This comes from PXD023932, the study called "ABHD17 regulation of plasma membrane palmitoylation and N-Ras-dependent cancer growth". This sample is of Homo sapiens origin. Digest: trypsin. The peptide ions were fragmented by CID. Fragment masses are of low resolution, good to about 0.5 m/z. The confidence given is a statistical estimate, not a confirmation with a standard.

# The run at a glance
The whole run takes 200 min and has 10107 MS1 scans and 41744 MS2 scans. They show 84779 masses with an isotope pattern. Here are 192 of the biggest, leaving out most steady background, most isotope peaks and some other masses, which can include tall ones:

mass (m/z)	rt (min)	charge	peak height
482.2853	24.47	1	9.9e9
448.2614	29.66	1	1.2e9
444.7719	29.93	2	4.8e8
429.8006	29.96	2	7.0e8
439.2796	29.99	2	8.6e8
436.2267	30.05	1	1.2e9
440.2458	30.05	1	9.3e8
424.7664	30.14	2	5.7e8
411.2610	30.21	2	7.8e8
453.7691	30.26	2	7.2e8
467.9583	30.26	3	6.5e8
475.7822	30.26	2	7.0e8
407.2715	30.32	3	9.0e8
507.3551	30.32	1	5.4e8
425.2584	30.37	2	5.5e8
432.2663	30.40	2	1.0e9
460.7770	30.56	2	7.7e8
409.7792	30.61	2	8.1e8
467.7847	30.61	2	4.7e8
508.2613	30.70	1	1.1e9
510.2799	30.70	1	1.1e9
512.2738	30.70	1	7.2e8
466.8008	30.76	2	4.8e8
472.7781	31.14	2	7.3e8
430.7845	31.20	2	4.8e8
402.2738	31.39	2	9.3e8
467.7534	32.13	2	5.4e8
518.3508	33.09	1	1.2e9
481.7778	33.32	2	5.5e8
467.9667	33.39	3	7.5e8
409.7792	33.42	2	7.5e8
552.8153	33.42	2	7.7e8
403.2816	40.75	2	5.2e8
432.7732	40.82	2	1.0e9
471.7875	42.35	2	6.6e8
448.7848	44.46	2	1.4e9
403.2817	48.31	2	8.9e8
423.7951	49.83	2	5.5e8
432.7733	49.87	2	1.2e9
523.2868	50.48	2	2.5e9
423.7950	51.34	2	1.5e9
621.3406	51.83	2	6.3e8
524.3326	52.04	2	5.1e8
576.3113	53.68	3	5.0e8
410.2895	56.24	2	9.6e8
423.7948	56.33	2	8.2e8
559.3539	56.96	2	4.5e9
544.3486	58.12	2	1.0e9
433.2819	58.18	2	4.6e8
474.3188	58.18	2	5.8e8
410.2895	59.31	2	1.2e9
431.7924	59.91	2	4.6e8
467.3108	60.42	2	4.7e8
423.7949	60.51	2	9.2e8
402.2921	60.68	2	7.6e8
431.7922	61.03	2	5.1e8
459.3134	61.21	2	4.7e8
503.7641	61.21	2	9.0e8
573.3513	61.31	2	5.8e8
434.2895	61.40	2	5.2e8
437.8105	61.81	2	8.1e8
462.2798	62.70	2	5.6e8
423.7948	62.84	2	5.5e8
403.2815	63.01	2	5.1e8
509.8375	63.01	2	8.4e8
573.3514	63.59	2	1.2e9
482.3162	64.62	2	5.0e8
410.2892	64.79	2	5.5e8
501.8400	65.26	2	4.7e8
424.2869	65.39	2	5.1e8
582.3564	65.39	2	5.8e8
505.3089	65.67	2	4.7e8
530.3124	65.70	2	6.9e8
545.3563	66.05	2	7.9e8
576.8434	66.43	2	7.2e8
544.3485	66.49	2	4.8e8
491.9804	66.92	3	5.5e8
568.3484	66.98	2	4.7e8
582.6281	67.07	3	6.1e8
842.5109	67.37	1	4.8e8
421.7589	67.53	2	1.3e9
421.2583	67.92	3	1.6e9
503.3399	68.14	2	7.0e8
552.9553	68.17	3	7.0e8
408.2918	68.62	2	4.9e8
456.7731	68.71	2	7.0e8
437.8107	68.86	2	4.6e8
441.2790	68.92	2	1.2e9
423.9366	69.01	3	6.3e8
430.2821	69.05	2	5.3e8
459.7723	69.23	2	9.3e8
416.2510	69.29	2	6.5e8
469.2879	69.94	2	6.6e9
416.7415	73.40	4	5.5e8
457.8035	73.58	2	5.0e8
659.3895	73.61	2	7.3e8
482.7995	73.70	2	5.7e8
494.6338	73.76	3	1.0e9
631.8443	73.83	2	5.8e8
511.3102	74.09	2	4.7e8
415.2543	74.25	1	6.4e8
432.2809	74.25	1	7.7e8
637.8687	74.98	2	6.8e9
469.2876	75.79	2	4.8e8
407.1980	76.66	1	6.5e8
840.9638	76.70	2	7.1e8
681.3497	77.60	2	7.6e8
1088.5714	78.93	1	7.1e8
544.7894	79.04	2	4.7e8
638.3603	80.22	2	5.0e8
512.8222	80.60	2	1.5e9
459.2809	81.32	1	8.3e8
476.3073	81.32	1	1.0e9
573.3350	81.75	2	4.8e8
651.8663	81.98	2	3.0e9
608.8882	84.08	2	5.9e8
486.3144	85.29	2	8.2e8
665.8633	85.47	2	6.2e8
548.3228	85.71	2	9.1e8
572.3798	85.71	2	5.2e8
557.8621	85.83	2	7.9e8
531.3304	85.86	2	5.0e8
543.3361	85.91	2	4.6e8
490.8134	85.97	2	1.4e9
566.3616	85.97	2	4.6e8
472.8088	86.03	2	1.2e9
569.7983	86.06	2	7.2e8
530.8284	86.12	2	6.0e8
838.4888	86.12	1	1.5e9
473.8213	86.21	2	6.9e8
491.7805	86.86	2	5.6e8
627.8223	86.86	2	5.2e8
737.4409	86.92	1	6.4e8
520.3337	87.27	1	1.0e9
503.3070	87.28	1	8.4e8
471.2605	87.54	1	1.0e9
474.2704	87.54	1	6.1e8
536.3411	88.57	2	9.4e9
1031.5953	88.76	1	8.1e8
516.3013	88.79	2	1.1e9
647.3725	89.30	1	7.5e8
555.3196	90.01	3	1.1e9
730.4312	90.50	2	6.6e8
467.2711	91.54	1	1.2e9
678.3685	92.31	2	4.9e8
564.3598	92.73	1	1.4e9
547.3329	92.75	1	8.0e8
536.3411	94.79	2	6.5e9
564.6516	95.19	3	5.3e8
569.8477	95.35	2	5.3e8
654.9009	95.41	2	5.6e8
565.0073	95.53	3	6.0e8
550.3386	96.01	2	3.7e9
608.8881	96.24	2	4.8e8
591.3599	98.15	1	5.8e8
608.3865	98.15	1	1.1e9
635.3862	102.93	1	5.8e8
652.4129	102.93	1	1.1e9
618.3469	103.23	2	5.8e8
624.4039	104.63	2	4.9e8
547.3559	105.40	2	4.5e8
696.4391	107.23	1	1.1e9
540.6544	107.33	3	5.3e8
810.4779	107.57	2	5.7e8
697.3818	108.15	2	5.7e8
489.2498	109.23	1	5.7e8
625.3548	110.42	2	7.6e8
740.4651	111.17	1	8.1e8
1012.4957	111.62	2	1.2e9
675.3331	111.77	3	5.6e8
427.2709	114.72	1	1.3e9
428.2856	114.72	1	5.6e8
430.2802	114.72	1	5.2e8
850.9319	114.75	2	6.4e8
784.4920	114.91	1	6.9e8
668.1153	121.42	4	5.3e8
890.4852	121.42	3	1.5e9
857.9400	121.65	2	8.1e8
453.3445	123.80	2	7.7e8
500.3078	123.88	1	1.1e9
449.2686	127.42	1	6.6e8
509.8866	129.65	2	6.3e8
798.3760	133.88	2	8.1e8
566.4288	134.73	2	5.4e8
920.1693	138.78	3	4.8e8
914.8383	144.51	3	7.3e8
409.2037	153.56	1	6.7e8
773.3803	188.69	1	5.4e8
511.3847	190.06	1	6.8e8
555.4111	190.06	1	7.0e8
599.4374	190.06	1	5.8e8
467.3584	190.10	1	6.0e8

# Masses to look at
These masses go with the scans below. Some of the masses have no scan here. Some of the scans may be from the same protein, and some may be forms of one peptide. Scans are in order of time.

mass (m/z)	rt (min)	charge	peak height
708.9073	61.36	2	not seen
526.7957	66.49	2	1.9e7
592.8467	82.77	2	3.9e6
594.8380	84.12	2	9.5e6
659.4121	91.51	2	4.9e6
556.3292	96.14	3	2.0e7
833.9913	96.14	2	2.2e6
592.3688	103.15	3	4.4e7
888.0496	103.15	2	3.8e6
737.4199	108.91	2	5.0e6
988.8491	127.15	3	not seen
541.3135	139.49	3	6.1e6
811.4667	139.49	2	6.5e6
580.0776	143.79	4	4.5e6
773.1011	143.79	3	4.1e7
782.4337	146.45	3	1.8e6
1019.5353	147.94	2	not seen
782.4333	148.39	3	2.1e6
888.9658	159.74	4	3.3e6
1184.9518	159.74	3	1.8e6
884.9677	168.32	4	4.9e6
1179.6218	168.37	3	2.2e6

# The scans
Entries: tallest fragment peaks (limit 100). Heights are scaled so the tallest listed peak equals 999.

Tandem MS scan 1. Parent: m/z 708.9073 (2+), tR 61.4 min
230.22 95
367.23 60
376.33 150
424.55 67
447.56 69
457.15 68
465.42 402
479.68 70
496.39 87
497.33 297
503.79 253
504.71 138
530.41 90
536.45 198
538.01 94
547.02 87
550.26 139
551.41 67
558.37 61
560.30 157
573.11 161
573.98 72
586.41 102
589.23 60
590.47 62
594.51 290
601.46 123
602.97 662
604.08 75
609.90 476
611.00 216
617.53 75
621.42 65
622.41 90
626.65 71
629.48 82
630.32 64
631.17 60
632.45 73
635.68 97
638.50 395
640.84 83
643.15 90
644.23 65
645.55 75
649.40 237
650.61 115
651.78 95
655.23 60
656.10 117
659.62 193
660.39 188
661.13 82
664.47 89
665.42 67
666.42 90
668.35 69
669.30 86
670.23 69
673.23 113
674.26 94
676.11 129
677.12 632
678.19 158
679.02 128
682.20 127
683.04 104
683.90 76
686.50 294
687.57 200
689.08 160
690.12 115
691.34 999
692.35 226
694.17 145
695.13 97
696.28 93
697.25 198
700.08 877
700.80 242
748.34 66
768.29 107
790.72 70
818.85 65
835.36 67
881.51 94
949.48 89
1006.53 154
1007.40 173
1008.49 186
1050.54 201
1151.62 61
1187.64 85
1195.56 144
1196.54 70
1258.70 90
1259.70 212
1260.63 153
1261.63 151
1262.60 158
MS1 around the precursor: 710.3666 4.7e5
Ions assigned: y1 +K[+229.1629] (376.33); y2 +C[+57.0215] (536.45); y3 +I (649.40); y4 +V (748.34); y5 +S (835.36); y6 +N (949.48); y7 +T (1050.54); b1 +[+229.1629]-H (367.23); b4 +TNS (669.30); b5 +V (768.29); b6 +I (881.51); y3-NH3 (632.45); precursor-H2O++ (700.08)
Candidate peptides:
1. [+229.1629]-HTNSVIC[+57.0215]K[+229.1629]	0.90
Source protein: Protein sprouty homolog 4 (SPRY4, Q9C004)

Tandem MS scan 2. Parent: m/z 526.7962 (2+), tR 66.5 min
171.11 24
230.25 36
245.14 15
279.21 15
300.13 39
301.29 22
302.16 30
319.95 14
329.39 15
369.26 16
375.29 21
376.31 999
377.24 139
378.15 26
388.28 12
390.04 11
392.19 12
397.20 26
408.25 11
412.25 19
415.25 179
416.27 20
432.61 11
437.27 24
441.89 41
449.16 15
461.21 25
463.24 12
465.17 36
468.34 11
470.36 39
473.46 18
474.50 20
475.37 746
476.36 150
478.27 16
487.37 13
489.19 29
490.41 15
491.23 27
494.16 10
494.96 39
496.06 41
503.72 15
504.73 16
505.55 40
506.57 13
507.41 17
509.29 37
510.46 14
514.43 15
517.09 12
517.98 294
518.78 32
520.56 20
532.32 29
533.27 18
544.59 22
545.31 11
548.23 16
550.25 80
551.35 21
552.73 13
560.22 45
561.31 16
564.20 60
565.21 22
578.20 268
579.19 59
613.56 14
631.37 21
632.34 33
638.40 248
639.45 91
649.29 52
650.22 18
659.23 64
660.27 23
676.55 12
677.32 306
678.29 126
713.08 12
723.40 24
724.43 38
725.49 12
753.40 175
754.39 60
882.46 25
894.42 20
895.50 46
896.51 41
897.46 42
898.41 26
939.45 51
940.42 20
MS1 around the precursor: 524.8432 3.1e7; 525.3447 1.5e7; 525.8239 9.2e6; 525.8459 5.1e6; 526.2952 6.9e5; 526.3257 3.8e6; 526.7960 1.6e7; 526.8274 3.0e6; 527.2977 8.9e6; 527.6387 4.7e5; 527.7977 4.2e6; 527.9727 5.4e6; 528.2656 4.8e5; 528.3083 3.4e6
Ions assigned: y1 +K[+229.1629] (376.31); y2 +V (475.37); y3 +Y (638.40); y4 +D (753.40); y5 +E (882.46); y6 +G (939.45); b2 +IG (171.11); b3 +E (300.13); b4 +D (415.25); b5 +Y (578.20); b6 +V (677.32); b4-H2O (397.20); b5-H2O (560.22); b6-H2O (659.23); a5 (550.25); a6 (649.29); precursor-H2O++ (517.98); b4 isotope (416.27); y2 isotope (476.36); b5-H2O isotope (561.31); b5 isotope (579.19); y3 isotope (639.45); b6-H2O isotope (660.27); b6 isotope (678.29); y4 isotope (754.39); y6 isotope (940.42)
Candidate peptides:
1. IGEDYVK[+229.1629]	0.99
Source protein: Glycogen phosphorylase, liver form (PYGL, P06737)

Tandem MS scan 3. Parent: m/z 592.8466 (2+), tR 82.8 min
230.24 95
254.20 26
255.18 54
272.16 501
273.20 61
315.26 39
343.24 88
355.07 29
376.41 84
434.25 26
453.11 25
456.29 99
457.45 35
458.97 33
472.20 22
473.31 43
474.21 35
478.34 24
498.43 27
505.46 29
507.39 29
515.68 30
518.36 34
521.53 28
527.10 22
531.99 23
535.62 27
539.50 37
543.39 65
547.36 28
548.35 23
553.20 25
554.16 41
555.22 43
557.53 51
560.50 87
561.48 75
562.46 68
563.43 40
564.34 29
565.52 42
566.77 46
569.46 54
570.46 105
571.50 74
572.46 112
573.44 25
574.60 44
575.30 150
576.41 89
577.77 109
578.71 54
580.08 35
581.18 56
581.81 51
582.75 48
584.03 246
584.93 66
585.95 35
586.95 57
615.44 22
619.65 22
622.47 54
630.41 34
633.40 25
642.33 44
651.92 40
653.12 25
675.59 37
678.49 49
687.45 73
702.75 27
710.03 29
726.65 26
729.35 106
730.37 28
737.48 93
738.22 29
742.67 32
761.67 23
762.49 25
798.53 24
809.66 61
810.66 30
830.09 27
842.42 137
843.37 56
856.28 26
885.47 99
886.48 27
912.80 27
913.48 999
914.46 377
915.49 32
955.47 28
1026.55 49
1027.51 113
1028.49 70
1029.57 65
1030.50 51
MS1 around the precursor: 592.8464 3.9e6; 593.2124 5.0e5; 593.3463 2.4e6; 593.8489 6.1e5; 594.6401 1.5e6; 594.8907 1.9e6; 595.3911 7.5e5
Ions assigned: y2 +PR (272.16); y4 +LA (456.29); b2 +[+229.1629]-LE (472.20); b4 +QE (729.35); b6 +LA (913.48); y2-NH3 (255.18); a1 (315.26); a3 (572.46); a6 (885.47); b1 or y3 (343.24); y7 or b5 (842.42); precursor-H2O++ (584.03); y4 isotope (457.45); b4 isotope (730.37); b6 isotope (914.46)
Candidate peptides:
1. [+229.1629]-LEQELAPR	0.40
2. [+229.1629]-LEQELPAR	0.25
The peaks leave doubt about the order of one residue pair.

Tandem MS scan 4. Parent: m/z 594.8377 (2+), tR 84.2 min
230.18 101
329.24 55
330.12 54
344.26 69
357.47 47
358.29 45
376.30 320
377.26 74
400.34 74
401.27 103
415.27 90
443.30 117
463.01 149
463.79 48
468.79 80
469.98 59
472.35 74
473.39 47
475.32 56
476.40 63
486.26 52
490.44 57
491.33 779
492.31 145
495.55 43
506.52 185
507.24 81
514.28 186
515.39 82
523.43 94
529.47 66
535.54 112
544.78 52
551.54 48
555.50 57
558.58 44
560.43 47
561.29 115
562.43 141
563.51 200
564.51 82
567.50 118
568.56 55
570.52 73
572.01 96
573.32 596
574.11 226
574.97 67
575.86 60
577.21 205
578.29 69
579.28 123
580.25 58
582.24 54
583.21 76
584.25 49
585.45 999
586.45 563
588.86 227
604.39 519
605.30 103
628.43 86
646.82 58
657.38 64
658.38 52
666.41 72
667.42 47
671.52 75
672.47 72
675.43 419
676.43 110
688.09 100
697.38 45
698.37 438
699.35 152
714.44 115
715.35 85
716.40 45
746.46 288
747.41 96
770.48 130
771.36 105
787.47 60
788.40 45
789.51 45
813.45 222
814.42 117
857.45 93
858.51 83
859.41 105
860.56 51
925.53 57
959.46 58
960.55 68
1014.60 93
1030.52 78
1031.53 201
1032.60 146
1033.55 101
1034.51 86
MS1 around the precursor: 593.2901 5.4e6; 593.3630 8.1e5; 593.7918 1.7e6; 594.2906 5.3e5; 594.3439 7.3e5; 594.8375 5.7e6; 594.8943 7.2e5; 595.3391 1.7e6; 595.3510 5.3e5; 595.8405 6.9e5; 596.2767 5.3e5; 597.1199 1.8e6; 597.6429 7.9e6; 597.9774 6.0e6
Ions assigned: y1 +K[+229.1629] (376.30); y2 +D (491.33); y3 +L (604.39); y4 +A (675.43); y5 +A (746.46); y7 +DV (960.55); b3 +IDD (344.26); b4 +V (443.30); b5 +A (514.28); b7 +AL (698.37); b8 +D (813.45); y4-H2O (657.38); a5 (486.26); y1 isotope (377.26); y2 isotope (492.31); b5 isotope (515.39); y3 isotope (605.30); y4 isotope (676.43); b7 isotope (699.35); y5 isotope (747.41); b8 isotope (814.42)
Candidate peptides:
1. IDDVAALDK[+229.1629]	0.99
Source protein: Glycogen phosphorylase, liver form (PYGL, P06737)

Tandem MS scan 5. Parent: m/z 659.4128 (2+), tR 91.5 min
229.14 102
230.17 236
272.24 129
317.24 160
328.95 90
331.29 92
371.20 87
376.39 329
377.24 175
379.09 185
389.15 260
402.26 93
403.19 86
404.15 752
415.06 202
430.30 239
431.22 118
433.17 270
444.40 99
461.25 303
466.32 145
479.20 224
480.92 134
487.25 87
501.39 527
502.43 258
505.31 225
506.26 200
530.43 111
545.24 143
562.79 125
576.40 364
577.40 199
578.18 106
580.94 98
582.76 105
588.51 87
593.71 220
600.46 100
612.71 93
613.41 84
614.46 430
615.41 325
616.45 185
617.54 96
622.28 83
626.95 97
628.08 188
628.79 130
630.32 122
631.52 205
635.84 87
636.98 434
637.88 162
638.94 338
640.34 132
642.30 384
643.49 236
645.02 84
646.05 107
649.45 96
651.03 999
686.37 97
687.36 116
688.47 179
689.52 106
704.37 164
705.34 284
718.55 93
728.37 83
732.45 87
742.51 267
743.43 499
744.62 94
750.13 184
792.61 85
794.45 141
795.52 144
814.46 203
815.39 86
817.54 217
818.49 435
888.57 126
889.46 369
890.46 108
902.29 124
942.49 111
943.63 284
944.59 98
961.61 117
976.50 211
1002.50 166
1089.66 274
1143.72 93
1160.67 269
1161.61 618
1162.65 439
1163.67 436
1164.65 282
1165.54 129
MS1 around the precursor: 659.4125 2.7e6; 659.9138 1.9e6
Ions assigned: y1 +K[+229.1629] (376.39); y2 +E (505.31); y3 +A (576.40); y4 +Q (704.37); y5 +L (817.54); y6 +A (888.57); b1 +[+229.1629]-S (317.24); b2 +L (430.30); b3 +A (501.39); b4 +L (614.46); b5 +Q (742.51); b6-H2O (795.52); a2 (402.26)
Candidate peptides:
1. [+229.1629]-SLALQAEK[+229.1629]	0.85
2. [+229.1629]-SLALAEQK[+229.1629]	0.15
More than one peptide fits the precursor and some of the fragments.
Source protein: Tumor necrosis factor alpha-induced protein 8-like protein 2 (TNFAIP8L2, Q6P589)

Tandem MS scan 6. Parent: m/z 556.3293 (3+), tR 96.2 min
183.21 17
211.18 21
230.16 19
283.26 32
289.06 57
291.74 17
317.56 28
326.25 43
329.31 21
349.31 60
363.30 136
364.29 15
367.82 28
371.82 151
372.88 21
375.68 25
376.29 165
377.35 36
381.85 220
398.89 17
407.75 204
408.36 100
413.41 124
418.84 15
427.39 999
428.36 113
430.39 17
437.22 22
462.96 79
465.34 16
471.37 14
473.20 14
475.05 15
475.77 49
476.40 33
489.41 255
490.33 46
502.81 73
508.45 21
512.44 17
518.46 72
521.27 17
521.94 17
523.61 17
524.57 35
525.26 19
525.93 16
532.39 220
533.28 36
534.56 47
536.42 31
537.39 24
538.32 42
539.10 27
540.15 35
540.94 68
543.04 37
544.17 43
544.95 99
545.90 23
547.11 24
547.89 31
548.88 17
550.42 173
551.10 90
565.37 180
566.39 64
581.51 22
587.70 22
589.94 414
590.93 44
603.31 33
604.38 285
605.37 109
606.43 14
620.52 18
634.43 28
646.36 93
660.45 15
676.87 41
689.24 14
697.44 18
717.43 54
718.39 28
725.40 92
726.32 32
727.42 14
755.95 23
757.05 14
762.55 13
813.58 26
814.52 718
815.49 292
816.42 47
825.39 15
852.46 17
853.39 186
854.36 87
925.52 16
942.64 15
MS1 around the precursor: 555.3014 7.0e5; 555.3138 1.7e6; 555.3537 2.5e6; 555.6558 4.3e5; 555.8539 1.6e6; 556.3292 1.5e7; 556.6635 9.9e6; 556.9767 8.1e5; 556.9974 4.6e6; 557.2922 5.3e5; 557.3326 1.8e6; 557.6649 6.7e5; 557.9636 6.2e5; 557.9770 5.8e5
Ions assigned: y1 +K[+229.1629] (376.29); y2 +L (489.41); y3 +D (604.38); y4 +L (717.43); y5 +P (814.52); y5++ (407.75); b1 +[+229.1629]-V (329.31); b3 +VH (565.37); b4 +C[+57.0215] (725.40); b4++ (363.30); b5 +Q (853.39); b5++ (427.39); b6++ +P (475.77); b7++ +L (532.39); b8++ +D (589.94); b9++ +L (646.36); precursor-H2O+++ (550.42); y1 isotope (377.35); y2 isotope (490.33); b3 isotope (566.39); y3 isotope (605.37); y4 isotope (718.39); b4 isotope (726.32); y5 isotope (815.49); b5 isotope (854.36)
Candidate peptides:
1. [+229.1629]-VVHC[+57.0215]QPLDLK[+229.1629]	0.99
Source protein: Protein sprouty homolog 4 (SPRY4, Q9C004)

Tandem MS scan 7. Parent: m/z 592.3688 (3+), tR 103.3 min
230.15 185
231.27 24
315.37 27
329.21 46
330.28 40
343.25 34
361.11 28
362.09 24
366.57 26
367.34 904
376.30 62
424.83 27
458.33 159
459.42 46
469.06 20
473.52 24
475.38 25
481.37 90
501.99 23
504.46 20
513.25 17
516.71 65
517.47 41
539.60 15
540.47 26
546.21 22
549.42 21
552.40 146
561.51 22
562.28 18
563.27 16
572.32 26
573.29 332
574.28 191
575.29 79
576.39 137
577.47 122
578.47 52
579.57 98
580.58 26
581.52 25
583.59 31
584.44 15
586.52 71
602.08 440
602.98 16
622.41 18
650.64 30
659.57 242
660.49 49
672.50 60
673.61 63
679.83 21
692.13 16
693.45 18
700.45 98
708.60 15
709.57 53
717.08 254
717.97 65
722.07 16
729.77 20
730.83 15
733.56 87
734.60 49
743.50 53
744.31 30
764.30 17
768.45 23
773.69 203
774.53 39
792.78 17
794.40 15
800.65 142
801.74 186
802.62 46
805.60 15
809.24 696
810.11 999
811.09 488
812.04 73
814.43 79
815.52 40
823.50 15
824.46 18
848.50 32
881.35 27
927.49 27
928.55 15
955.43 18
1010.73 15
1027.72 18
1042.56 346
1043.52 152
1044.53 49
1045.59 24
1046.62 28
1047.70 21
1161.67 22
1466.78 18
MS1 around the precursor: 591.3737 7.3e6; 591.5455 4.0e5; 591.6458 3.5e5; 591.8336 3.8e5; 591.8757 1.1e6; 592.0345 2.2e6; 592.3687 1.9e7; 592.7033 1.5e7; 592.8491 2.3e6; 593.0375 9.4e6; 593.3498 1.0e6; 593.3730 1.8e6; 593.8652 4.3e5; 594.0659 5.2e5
Ions assigned: y1 +K[+229.1629] (376.30); y2 +K[+229.1629] (733.56); y2++ (367.34); y3 +D (848.50); y3++ (424.83); y4++ +L (481.37); y6++ +AA (552.40); y7++ +V (602.08); y8++ +D (659.57); y9++ +D (717.08); b1 +[+229.1629]-I (343.25); b2 +D (458.33); b3 +D (573.29); b4 +V (672.50); b5 +A (743.50); b6 +A (814.43); b7 +L (927.49); b8 +D (1042.56); b9++ +K[+229.1629] (700.45); b2 isotope (459.42); y2 isotope (734.60); b5 isotope (744.31); b6 isotope (815.52); b7 isotope (928.55); b8 isotope (1043.52)
Candidate peptides:
1. [+229.1629]-IDDVAALDK[+229.1629]K[+229.1629]	0.99
Source protein: Glycogen phosphorylase, liver form (PYGL, P06737)

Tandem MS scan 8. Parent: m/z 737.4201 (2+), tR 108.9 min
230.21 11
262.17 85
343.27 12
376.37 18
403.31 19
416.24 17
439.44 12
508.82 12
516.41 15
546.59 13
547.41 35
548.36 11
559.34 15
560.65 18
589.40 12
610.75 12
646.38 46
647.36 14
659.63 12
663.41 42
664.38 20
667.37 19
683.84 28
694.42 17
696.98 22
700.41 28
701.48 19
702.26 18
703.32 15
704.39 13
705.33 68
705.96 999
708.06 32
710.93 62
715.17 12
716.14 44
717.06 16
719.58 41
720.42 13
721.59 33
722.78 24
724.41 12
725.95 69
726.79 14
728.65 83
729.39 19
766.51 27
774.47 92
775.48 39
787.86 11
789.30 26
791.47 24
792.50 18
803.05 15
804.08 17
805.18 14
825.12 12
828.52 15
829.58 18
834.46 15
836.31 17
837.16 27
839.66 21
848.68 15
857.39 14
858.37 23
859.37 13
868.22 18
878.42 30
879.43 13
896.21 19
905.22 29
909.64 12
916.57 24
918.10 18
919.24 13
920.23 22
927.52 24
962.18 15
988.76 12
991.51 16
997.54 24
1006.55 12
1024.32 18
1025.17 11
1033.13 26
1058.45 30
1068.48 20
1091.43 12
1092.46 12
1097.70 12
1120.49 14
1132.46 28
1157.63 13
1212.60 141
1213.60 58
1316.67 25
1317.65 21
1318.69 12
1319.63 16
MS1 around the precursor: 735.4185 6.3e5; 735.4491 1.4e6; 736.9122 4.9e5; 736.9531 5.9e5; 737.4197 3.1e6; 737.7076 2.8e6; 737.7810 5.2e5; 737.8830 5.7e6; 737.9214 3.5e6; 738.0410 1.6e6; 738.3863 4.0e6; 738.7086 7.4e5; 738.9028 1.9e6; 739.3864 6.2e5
Ions assigned: y2 +SR (262.17); y6 (700.41); y8 +VQ (927.52); y9 +M (1058.45); b3 +[+229.1629]-SVM (547.41); b4 +V (646.38); b5 +Q (774.47); b9 (1212.60); precursor-H2O++ (728.65); b3 isotope (548.36); b4 isotope (647.36); b5 isotope (775.48); b9 isotope (1213.60)
Candidate peptides:
1. [+229.1629]-SVMVQPLLDSR	0.85
Source protein: Protein sprouty homolog 4 (SPRY4, Q9C004)

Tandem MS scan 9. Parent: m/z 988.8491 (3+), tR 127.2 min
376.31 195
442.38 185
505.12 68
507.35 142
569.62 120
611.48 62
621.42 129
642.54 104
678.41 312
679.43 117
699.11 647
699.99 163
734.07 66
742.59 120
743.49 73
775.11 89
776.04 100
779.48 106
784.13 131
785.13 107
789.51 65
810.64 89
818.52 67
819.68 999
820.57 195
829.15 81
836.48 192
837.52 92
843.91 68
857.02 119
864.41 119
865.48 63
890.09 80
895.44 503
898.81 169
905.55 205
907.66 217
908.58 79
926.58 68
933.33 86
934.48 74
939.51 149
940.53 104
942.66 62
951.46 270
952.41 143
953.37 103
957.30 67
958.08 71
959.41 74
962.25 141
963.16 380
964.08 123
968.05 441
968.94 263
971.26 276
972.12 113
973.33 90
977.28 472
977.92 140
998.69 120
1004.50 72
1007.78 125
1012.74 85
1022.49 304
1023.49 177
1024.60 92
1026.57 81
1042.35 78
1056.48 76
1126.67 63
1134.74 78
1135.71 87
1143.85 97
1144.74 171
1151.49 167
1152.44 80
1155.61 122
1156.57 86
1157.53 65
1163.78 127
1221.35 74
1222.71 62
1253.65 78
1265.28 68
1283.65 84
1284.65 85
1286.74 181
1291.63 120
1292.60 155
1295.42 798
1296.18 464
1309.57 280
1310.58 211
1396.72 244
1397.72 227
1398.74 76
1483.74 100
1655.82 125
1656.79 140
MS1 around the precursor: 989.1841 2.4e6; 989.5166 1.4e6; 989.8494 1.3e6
Ions assigned: y1 +K[+229.1629] (376.31); y2 +M (507.35); y3 +N (621.42); y4 +G (678.41); y5 +T (779.48); y6 +G (836.48); y7 +S[+27.9949] (951.46); y8 +A (1022.49); y9 +E (1151.49); y11 +GT (1309.57); y16++ (905.55); b2 +[+229.1629]-VI (442.38); b7 (939.51); b8 +S (1026.57); b9 +E (1155.61); b10 +Q (1283.65); b11 +I (1396.72); b11++ (699.11); b12 +S (1483.74); b12++ (742.59); b14 +TA (1655.82); b15++ +G (857.02); b16++ +T (907.66); b18++ +EA (1007.78); b24++ (1295.42); y6-H2O (818.52); y11-H2O (1291.63); y11-NH3 (1292.60); y14-H2O++ (776.04); b13-H2O++ (784.13); b14-H2O++ (819.68); b17-H2O++ (963.16); b22-H2O++ (1163.78); b18-H2O++ or a8 (998.69); y4 isotope (679.43); y6 isotope (837.52); b7 isotope (940.53); y7 isotope (952.41); y8 isotope (1023.49); y9 isotope (1152.44); b9 isotope (1156.57); b10 isotope (1284.65); y11 isotope (1310.58); b11 isotope (1397.72); b14 isotope (1656.79)
Candidate peptides:
1. [+229.1629]-VIPATDLSEQISTAGTEAS[+27.9949]GTGNMK[+229.1629]	0.85
Source protein: Glycogen phosphorylase, liver form (PYGL, P06737)

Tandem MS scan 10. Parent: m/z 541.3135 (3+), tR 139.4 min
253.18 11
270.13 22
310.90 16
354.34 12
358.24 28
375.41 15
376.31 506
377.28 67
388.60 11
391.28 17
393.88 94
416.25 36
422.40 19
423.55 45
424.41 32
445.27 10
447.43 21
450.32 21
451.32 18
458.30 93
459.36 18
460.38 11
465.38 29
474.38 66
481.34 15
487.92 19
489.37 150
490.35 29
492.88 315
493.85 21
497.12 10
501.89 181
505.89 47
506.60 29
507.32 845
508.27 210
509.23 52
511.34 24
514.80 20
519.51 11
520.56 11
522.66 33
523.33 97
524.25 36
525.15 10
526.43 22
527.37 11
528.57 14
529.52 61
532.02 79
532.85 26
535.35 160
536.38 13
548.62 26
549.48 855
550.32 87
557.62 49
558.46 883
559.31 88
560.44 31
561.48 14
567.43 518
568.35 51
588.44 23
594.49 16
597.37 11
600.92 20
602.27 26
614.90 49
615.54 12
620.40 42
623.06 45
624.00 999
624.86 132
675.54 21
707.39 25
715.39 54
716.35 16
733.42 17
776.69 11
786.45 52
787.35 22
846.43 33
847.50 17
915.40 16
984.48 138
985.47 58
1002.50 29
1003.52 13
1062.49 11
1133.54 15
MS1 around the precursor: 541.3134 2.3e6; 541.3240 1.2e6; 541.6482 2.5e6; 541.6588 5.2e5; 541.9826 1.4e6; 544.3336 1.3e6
Ions assigned: y4 (507.32); y7 +IIL (846.43); b7++ (558.46); y4-H2O (489.37); b7-H2O++ (549.48); b6-H2O++ or y8-H2O++ (492.88); y8++ or b6++ (501.89); y8-H2O or b6-H2O (984.48); precursor-H2O+++ (535.35); y4-H2O isotope (490.35); y4 isotope (508.27); y7 isotope (847.50)
Candidate peptides:
1. [+229.1629]-M[+15.9949]SRRIILSNMR	0.90
Source protein: IQ motif and SEC7 domain-containing protein 2 (IQSEC2, Q5JU85)

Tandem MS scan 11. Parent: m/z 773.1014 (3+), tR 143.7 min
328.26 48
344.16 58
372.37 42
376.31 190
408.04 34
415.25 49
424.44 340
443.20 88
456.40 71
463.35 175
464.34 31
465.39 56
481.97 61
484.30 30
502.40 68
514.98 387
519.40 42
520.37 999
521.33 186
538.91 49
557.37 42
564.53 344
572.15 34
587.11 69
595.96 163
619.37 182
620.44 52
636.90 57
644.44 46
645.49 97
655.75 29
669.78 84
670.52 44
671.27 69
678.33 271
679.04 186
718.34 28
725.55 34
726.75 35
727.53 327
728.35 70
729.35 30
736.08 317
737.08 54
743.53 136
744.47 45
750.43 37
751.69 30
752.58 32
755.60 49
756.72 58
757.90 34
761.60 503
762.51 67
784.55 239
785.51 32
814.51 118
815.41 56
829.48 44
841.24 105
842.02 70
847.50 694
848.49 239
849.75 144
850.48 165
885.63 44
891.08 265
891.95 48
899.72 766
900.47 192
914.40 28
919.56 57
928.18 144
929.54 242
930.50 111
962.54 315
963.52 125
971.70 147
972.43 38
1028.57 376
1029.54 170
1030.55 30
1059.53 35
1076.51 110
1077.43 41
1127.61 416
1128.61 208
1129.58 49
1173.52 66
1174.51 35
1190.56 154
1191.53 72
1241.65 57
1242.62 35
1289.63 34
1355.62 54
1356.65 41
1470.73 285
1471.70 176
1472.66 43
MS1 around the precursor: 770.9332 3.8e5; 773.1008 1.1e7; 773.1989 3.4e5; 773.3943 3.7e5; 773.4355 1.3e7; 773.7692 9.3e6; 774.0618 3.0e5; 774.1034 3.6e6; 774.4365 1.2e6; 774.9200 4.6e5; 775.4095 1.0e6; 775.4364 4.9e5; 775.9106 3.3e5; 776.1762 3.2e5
Ions assigned: y1 +K[+229.1629] (376.31); y2 +S (463.35); y3 +G (520.37); y4 +V (619.37); y5 +M (750.43); y6 +P (847.50); y6++ (424.44); y7 +D (962.54); y8 +N (1076.51); y9 +N (1190.56); y9++ (595.96); y10 +V (1289.63); y10++ (645.49); y12++ +DV (752.58); b2 +[+229.1629]-LI (456.40); b3 +T (557.37); b4 +S (644.44); b6 +VA (814.51); b7 +D (929.54); b8 +V (1028.57); b8++ (514.98); b9 +V (1127.61); b9++ (564.53); b10 +N (1241.65); b11++ +N (678.33); b12 +D (1470.73); b12++ (736.08); b13++ +P (784.55); b14++ +M (849.75); b15++ +V (899.72); b16++ +G (928.18); b17++ +S (971.70); y3-H2O (502.40); y6-H2O (829.48); y8-NH3 (1059.53); y9-NH3 (1173.52); b5-H2O (725.55); b5 or y12-H2O++ (743.53); y2 isotope (464.34); y3 isotope (521.33); y4 isotope (620.44); b6 isotope (815.41); y6 isotope (848.49); b7 isotope (930.50); y7 isotope (963.52); b8 isotope (1029.54); y8 isotope (1077.43); b9 isotope (1128.61); y9-NH3 isotope (1174.51); y9 isotope (1191.53); b10 isotope (1242.62); b12 isotope (1471.70)
Candidate peptides:
1. [+229.1629]-LITSVADVVNNDPMVGSK[+229.1629]	0.99
Source protein: Glycogen phosphorylase, liver form (PYGL, P06737)

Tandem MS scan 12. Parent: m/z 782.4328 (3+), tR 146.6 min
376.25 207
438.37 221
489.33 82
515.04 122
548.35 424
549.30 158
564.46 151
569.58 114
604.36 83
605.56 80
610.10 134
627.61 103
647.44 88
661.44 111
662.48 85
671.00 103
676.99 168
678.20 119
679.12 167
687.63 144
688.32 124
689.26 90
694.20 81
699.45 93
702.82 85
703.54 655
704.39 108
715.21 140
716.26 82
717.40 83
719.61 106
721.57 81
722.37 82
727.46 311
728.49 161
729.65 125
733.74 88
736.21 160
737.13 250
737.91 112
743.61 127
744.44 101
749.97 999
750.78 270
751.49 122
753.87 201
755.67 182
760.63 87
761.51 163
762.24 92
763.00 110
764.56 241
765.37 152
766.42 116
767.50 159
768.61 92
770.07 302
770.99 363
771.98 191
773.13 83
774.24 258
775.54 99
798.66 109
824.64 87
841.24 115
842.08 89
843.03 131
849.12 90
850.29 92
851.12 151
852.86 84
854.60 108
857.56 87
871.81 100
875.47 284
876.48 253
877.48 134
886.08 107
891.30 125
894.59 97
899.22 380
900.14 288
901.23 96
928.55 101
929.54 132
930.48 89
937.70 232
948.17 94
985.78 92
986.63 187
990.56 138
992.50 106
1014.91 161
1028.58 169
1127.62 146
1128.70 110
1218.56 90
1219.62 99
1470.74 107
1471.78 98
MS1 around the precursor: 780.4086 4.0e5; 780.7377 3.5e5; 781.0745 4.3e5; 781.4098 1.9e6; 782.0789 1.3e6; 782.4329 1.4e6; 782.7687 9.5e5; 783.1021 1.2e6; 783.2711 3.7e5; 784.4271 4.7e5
Compared with scan 11, the neutral mass is about 27.99 Da heavier. Shared peaks include scan 11's b7, b8, b9, b9++, b12, b12++, b15++ and y1. Shifted by that mass, divided by the ion's charge: scan 11's b17++ to 985.78, y3 to 548.35, y4 to 647.44, y6 to 875.47, y7 to 990.56.
Ions assigned: y1 +K[+229.1629] (376.25); y3 +GS[+27.9949] (548.35); y4 +V (647.44); y6 +PM (875.47); y7 +D (990.56); y9 +NN (1218.56); y9++ (610.10); b5 (743.61); b7 +AD (929.54); b8 +V (1028.58); b9 +V (1127.62); b9++ (564.46); b12 +NND (1470.74); b12++ (736.21); b15++ +PMV (899.22); b17++ +GS[+27.9949] (985.78); b2-H2O or y6++ (438.37); y3 isotope (549.30); b7 isotope (930.48); b9 isotope (1128.70); b12 isotope (1471.78)
Candidate peptides:
1. [+229.1629]-LITSVADVVNNDPMVGS[+27.9949]K[+229.1629]	0.85
Source protein: Glycogen phosphorylase, liver form (PYGL, P06737)

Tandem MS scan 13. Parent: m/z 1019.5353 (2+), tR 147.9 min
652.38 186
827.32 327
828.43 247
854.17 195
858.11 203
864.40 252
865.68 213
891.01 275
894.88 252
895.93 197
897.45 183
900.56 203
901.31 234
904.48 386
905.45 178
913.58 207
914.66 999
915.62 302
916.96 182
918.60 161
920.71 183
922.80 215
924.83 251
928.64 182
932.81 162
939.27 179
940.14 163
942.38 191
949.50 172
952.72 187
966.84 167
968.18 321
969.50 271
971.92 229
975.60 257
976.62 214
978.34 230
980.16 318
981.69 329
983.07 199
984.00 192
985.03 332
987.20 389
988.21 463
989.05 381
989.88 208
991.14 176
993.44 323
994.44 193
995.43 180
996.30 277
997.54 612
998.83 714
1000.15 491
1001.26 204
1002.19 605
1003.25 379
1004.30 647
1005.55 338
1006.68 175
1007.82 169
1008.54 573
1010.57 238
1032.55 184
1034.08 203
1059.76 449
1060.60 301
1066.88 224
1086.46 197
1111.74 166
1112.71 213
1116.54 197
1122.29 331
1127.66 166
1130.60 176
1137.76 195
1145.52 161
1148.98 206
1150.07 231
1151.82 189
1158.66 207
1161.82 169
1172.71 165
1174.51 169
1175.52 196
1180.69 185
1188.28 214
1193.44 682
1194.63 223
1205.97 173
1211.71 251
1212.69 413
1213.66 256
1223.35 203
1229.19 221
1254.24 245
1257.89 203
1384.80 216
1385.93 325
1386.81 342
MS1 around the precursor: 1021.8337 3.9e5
Ions assigned: y3 +FEK[+229.1629] (652.38); y8 (1211.71); b5 (827.32); b6 +T (928.64); b7 +M (1059.76); b8 +D (1174.51); b10 +VL (1386.81); precursor-H2O++ (1010.57); b7 isotope (1060.60)
Candidate peptides:
1. [+229.1629]-YYVGDTMDVLFEK[+229.1629]	0.45
Source protein: 3-hydroxyanthranilate 3,4-dioxygenase (HAAO, P46952), if the peptide is right

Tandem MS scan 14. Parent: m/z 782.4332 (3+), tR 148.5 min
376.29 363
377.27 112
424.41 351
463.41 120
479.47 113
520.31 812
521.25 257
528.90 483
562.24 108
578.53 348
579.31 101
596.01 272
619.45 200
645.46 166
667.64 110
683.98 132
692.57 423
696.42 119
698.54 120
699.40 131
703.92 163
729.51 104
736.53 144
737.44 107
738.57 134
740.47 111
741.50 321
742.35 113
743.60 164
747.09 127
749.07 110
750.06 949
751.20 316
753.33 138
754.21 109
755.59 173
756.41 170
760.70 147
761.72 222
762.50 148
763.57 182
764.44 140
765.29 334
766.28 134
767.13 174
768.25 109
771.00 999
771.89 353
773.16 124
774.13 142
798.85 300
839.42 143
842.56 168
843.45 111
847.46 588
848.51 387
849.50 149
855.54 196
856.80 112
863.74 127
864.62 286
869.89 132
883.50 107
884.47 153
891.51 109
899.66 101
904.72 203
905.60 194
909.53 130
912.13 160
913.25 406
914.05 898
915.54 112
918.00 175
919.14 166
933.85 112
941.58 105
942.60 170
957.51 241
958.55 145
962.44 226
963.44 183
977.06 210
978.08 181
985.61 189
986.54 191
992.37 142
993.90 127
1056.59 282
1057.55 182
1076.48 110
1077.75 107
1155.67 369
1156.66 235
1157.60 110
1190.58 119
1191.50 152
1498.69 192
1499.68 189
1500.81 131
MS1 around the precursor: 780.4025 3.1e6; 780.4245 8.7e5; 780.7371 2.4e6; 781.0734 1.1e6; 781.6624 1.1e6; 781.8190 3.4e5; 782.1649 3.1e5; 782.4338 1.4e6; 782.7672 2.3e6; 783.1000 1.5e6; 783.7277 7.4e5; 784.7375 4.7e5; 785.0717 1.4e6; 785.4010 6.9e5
Compared with scan 11, this peptide measures about 28.00 Da heavier. The peaks in common include scan 11's y4, y6, y6++, y7, y8, y9, y9++ and y10++. Shifted by that mass, divided by the ion's charge: that scan's b6 to 842.56, b7 to 957.51, b8 to 1056.59, b8++ to 528.90, b9 to 1155.67.
Ions assigned: y1 +K[+229.1629] (376.29); y2 +S (463.41); y3 +G (520.31); y4 +V (619.45); y6 +PM (847.46); y6++ (424.41); y7 +D (962.44); y8 +N (1076.48); y9 +N (1190.58); y9++ (596.01); y10++ +V (645.46); b6 (842.56); b7 +D (957.51); b8 +V (1056.59); b8++ (528.90); b9 +V (1155.67); b9++ (578.53); b11++ +NN (692.57); b12 +D (1498.69); b12++ (750.06); b13++ +P (798.85); b15++ +MV (913.25); b17++ +GS (985.61); y1 isotope (377.27); y3 isotope (521.25); b6 isotope (843.45); y6 isotope (848.51); b7 isotope (958.55); b8 isotope (1057.55); b9 isotope (1156.66); b12 isotope (1499.68)
Candidate peptides:
1. [+229.1629]-LITS[+27.9949]VADVVNNDPMVGSK[+229.1629]	0.50
2. [+229.1629]-LIT[+27.9949]SVADVVNNDPMVGSK[+229.1629]	0.35
These differ only in where the modification sits.
Source protein: Glycogen phosphorylase, liver form (PYGL, P06737)

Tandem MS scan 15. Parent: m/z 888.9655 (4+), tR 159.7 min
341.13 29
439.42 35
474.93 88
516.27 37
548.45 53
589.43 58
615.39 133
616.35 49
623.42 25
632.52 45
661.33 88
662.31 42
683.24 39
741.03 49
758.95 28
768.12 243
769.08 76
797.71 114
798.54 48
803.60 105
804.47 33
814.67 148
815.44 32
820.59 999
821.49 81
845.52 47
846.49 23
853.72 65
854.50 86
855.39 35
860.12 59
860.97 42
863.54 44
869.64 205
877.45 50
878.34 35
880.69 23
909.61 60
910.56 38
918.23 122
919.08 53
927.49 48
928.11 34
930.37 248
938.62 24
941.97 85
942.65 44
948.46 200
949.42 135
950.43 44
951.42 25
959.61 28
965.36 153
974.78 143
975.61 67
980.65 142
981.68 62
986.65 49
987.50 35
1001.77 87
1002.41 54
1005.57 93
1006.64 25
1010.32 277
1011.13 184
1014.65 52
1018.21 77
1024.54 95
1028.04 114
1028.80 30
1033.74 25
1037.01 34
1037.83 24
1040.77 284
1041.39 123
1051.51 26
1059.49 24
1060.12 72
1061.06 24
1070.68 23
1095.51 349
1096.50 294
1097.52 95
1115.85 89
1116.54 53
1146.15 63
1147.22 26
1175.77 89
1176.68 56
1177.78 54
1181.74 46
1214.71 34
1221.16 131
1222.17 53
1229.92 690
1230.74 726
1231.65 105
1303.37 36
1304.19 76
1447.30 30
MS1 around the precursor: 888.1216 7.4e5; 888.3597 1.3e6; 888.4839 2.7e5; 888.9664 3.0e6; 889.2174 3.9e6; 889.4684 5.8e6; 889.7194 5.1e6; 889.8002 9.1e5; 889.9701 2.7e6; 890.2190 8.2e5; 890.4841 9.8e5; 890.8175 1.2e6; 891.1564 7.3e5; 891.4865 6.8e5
Ions assigned: y5 (661.33); y14++ (797.71); y16++ +QL (918.23); y17++ +I (974.78); y18++ +A (1010.32); y22++ (1229.92); y22+++ (820.59); y23++ +F (1303.37); b4 (516.27); b5 +V (615.39); b7 +FD (877.45); b8 +A (948.46); b8++ (474.93); b9 +F (1095.51); b14++ (803.60); b17++ +IQL (980.65); b8-H2O (930.37); b5 isotope (616.35); y5 isotope (662.31); b7 isotope (878.34); b8 isotope (949.42); b9 isotope (1096.50)
Candidate peptides:
1. [+229.1629]-GAGTVFDAFPDQVAIQLNDTHPALAIPELM[+15.9949]R	0.98
Source protein: Glycogen phosphorylase, liver form (PYGL, P06737)

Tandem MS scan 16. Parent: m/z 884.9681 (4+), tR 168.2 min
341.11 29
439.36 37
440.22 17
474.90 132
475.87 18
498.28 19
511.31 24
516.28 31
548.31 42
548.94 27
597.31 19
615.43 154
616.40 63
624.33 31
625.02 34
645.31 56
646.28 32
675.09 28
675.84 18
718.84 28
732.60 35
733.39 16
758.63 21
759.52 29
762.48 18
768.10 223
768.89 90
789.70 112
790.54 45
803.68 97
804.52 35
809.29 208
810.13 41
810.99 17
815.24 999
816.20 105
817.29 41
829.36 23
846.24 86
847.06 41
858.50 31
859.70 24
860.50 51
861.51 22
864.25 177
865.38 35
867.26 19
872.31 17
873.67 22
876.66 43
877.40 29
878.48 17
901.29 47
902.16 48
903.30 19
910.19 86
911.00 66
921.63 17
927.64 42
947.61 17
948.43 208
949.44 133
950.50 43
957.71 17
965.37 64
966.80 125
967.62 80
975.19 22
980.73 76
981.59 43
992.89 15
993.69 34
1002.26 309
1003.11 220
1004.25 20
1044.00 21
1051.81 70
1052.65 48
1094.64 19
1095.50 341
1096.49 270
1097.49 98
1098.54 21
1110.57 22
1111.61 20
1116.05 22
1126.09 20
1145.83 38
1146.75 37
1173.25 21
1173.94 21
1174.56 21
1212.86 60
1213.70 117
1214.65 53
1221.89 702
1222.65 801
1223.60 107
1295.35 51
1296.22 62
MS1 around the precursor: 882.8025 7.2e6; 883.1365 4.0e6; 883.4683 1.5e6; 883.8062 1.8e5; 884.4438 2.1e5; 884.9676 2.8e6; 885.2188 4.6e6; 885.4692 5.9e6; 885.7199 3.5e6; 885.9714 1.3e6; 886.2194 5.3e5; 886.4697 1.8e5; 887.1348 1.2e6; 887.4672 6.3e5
Relative to scan 15, this peptide measures about 15.99 Da lighter. Recurring here: scan 15's b4, b5, b7, b8, b8++ and b9. Shifted by that mass, divided by the ion's charge: that scan's y5 to 645.31, y14++ to 789.70, y16++ to 910.19, y17++ to 966.80, y18++ to 1002.26.
Ions assigned: y4 (548.31); y5 +P (645.31); y7 +AI (829.36); y10 +PAL (1110.57); y14++ (789.70); y15++ +L (846.24); y16++ +Q (910.19); y17++ +I (966.80); y18++ +A (1002.26); y21++ +DQV (1173.25); y22++ +P (1221.89); y22+++ (815.24); y23++ +F (1295.35); b4 (516.28); b5 +V (615.43); b7 +FD (877.40); b8 +A (948.43); b8++ (474.90); b9 +F (1095.50); b13++ (768.10); b10-H2O (1174.56); b5 isotope (616.40); b7 isotope (878.48); b8 isotope (949.44); b9 isotope (1096.49)
Candidate peptides:
1. [+229.1629]-GAGTVFDAFPDQVAIQLNDTHPALAIPELMR	0.99
Source protein: Glycogen phosphorylase, liver form (PYGL, P06737)

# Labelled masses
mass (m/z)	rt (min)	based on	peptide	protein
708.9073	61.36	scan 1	[+229.1629]-HTNSVIC[+57.0215]K[+229.1629]	SPRY4
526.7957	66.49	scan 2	IGEDYVK[+229.1629]	PYGL
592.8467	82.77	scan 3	[+229.1629]-LEQELAPR (only a guess)	-
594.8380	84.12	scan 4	IDDVAALDK[+229.1629]	PYGL
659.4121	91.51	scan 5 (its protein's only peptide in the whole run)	[+229.1629]-SLALQAEK[+229.1629]	TNFAIP8L2 (rests on one peptide)
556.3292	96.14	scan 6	[+229.1629]-VVHC[+57.0215]QPLDLK[+229.1629]	SPRY4
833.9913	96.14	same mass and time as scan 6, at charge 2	[+229.1629]-VVHC[+57.0215]QPLDLK[+229.1629]	SPRY4
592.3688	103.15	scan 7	[+229.1629]-IDDVAALDK[+229.1629]K[+229.1629]	PYGL
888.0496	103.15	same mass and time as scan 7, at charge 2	[+229.1629]-IDDVAALDK[+229.1629]K[+229.1629]	PYGL
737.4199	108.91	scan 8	[+229.1629]-SVMVQPLLDSR	SPRY4
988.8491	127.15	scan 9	[+229.1629]-VIPATDLSEQISTAGTEAS[+27.9949]GTGNMK[+229.1629]	PYGL
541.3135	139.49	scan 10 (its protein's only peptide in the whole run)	[+229.1629]-M[+15.9949]SRRIILSNMR	IQSEC2 (rests on one peptide)
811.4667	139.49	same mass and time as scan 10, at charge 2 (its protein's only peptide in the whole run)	[+229.1629]-M[+15.9949]SRRIILSNMR	IQSEC2 (rests on one peptide)
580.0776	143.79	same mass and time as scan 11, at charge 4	[+229.1629]-LITSVADVVNNDPMVGSK[+229.1629]	PYGL
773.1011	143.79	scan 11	[+229.1629]-LITSVADVVNNDPMVGSK[+229.1629]	PYGL
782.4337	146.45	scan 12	[+229.1629]-LITSVADVVNNDPMVGS[+27.9949]K[+229.1629]	PYGL
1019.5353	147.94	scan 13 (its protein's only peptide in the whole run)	[+229.1629]-YYVGDTMDVLFEK[+229.1629] (only a guess)	HAAO, if the peptide is right (rests on one peptide)
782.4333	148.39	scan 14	[+229.1629]-LITS[+27.9949]VADVVNNDPMVGSK[+229.1629] (site uncertain)	PYGL
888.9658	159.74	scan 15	[+229.1629]-GAGTVFDAFPDQVAIQLNDTHPALAIPELM[+15.9949]R	PYGL
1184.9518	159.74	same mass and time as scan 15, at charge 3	[+229.1629]-GAGTVFDAFPDQVAIQLNDTHPALAIPELM[+15.9949]R	PYGL
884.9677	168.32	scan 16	[+229.1629]-GAGTVFDAFPDQVAIQLNDTHPALAIPELMR	PYGL
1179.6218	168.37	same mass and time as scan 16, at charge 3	[+229.1629]-GAGTVFDAFPDQVAIQLNDTHPALAIPELMR	PYGL

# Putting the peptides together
- Scans 1, 6 and 8: 3 peptides of Protein sprouty homolog 4 (SPRY4, Q9C004). These scans cover residues 15-25, 135-144 and 277-284 of its 299 residues.
- Scans 2, 4, 7, 9, 11, 12, 14, 15 and 16: 6 peptides of Glycogen phosphorylase, liver form (PYGL, P06737). These scans cover residues 322-352, 508-514, 623-640, 657-681 and 716-725 of its 847 residues.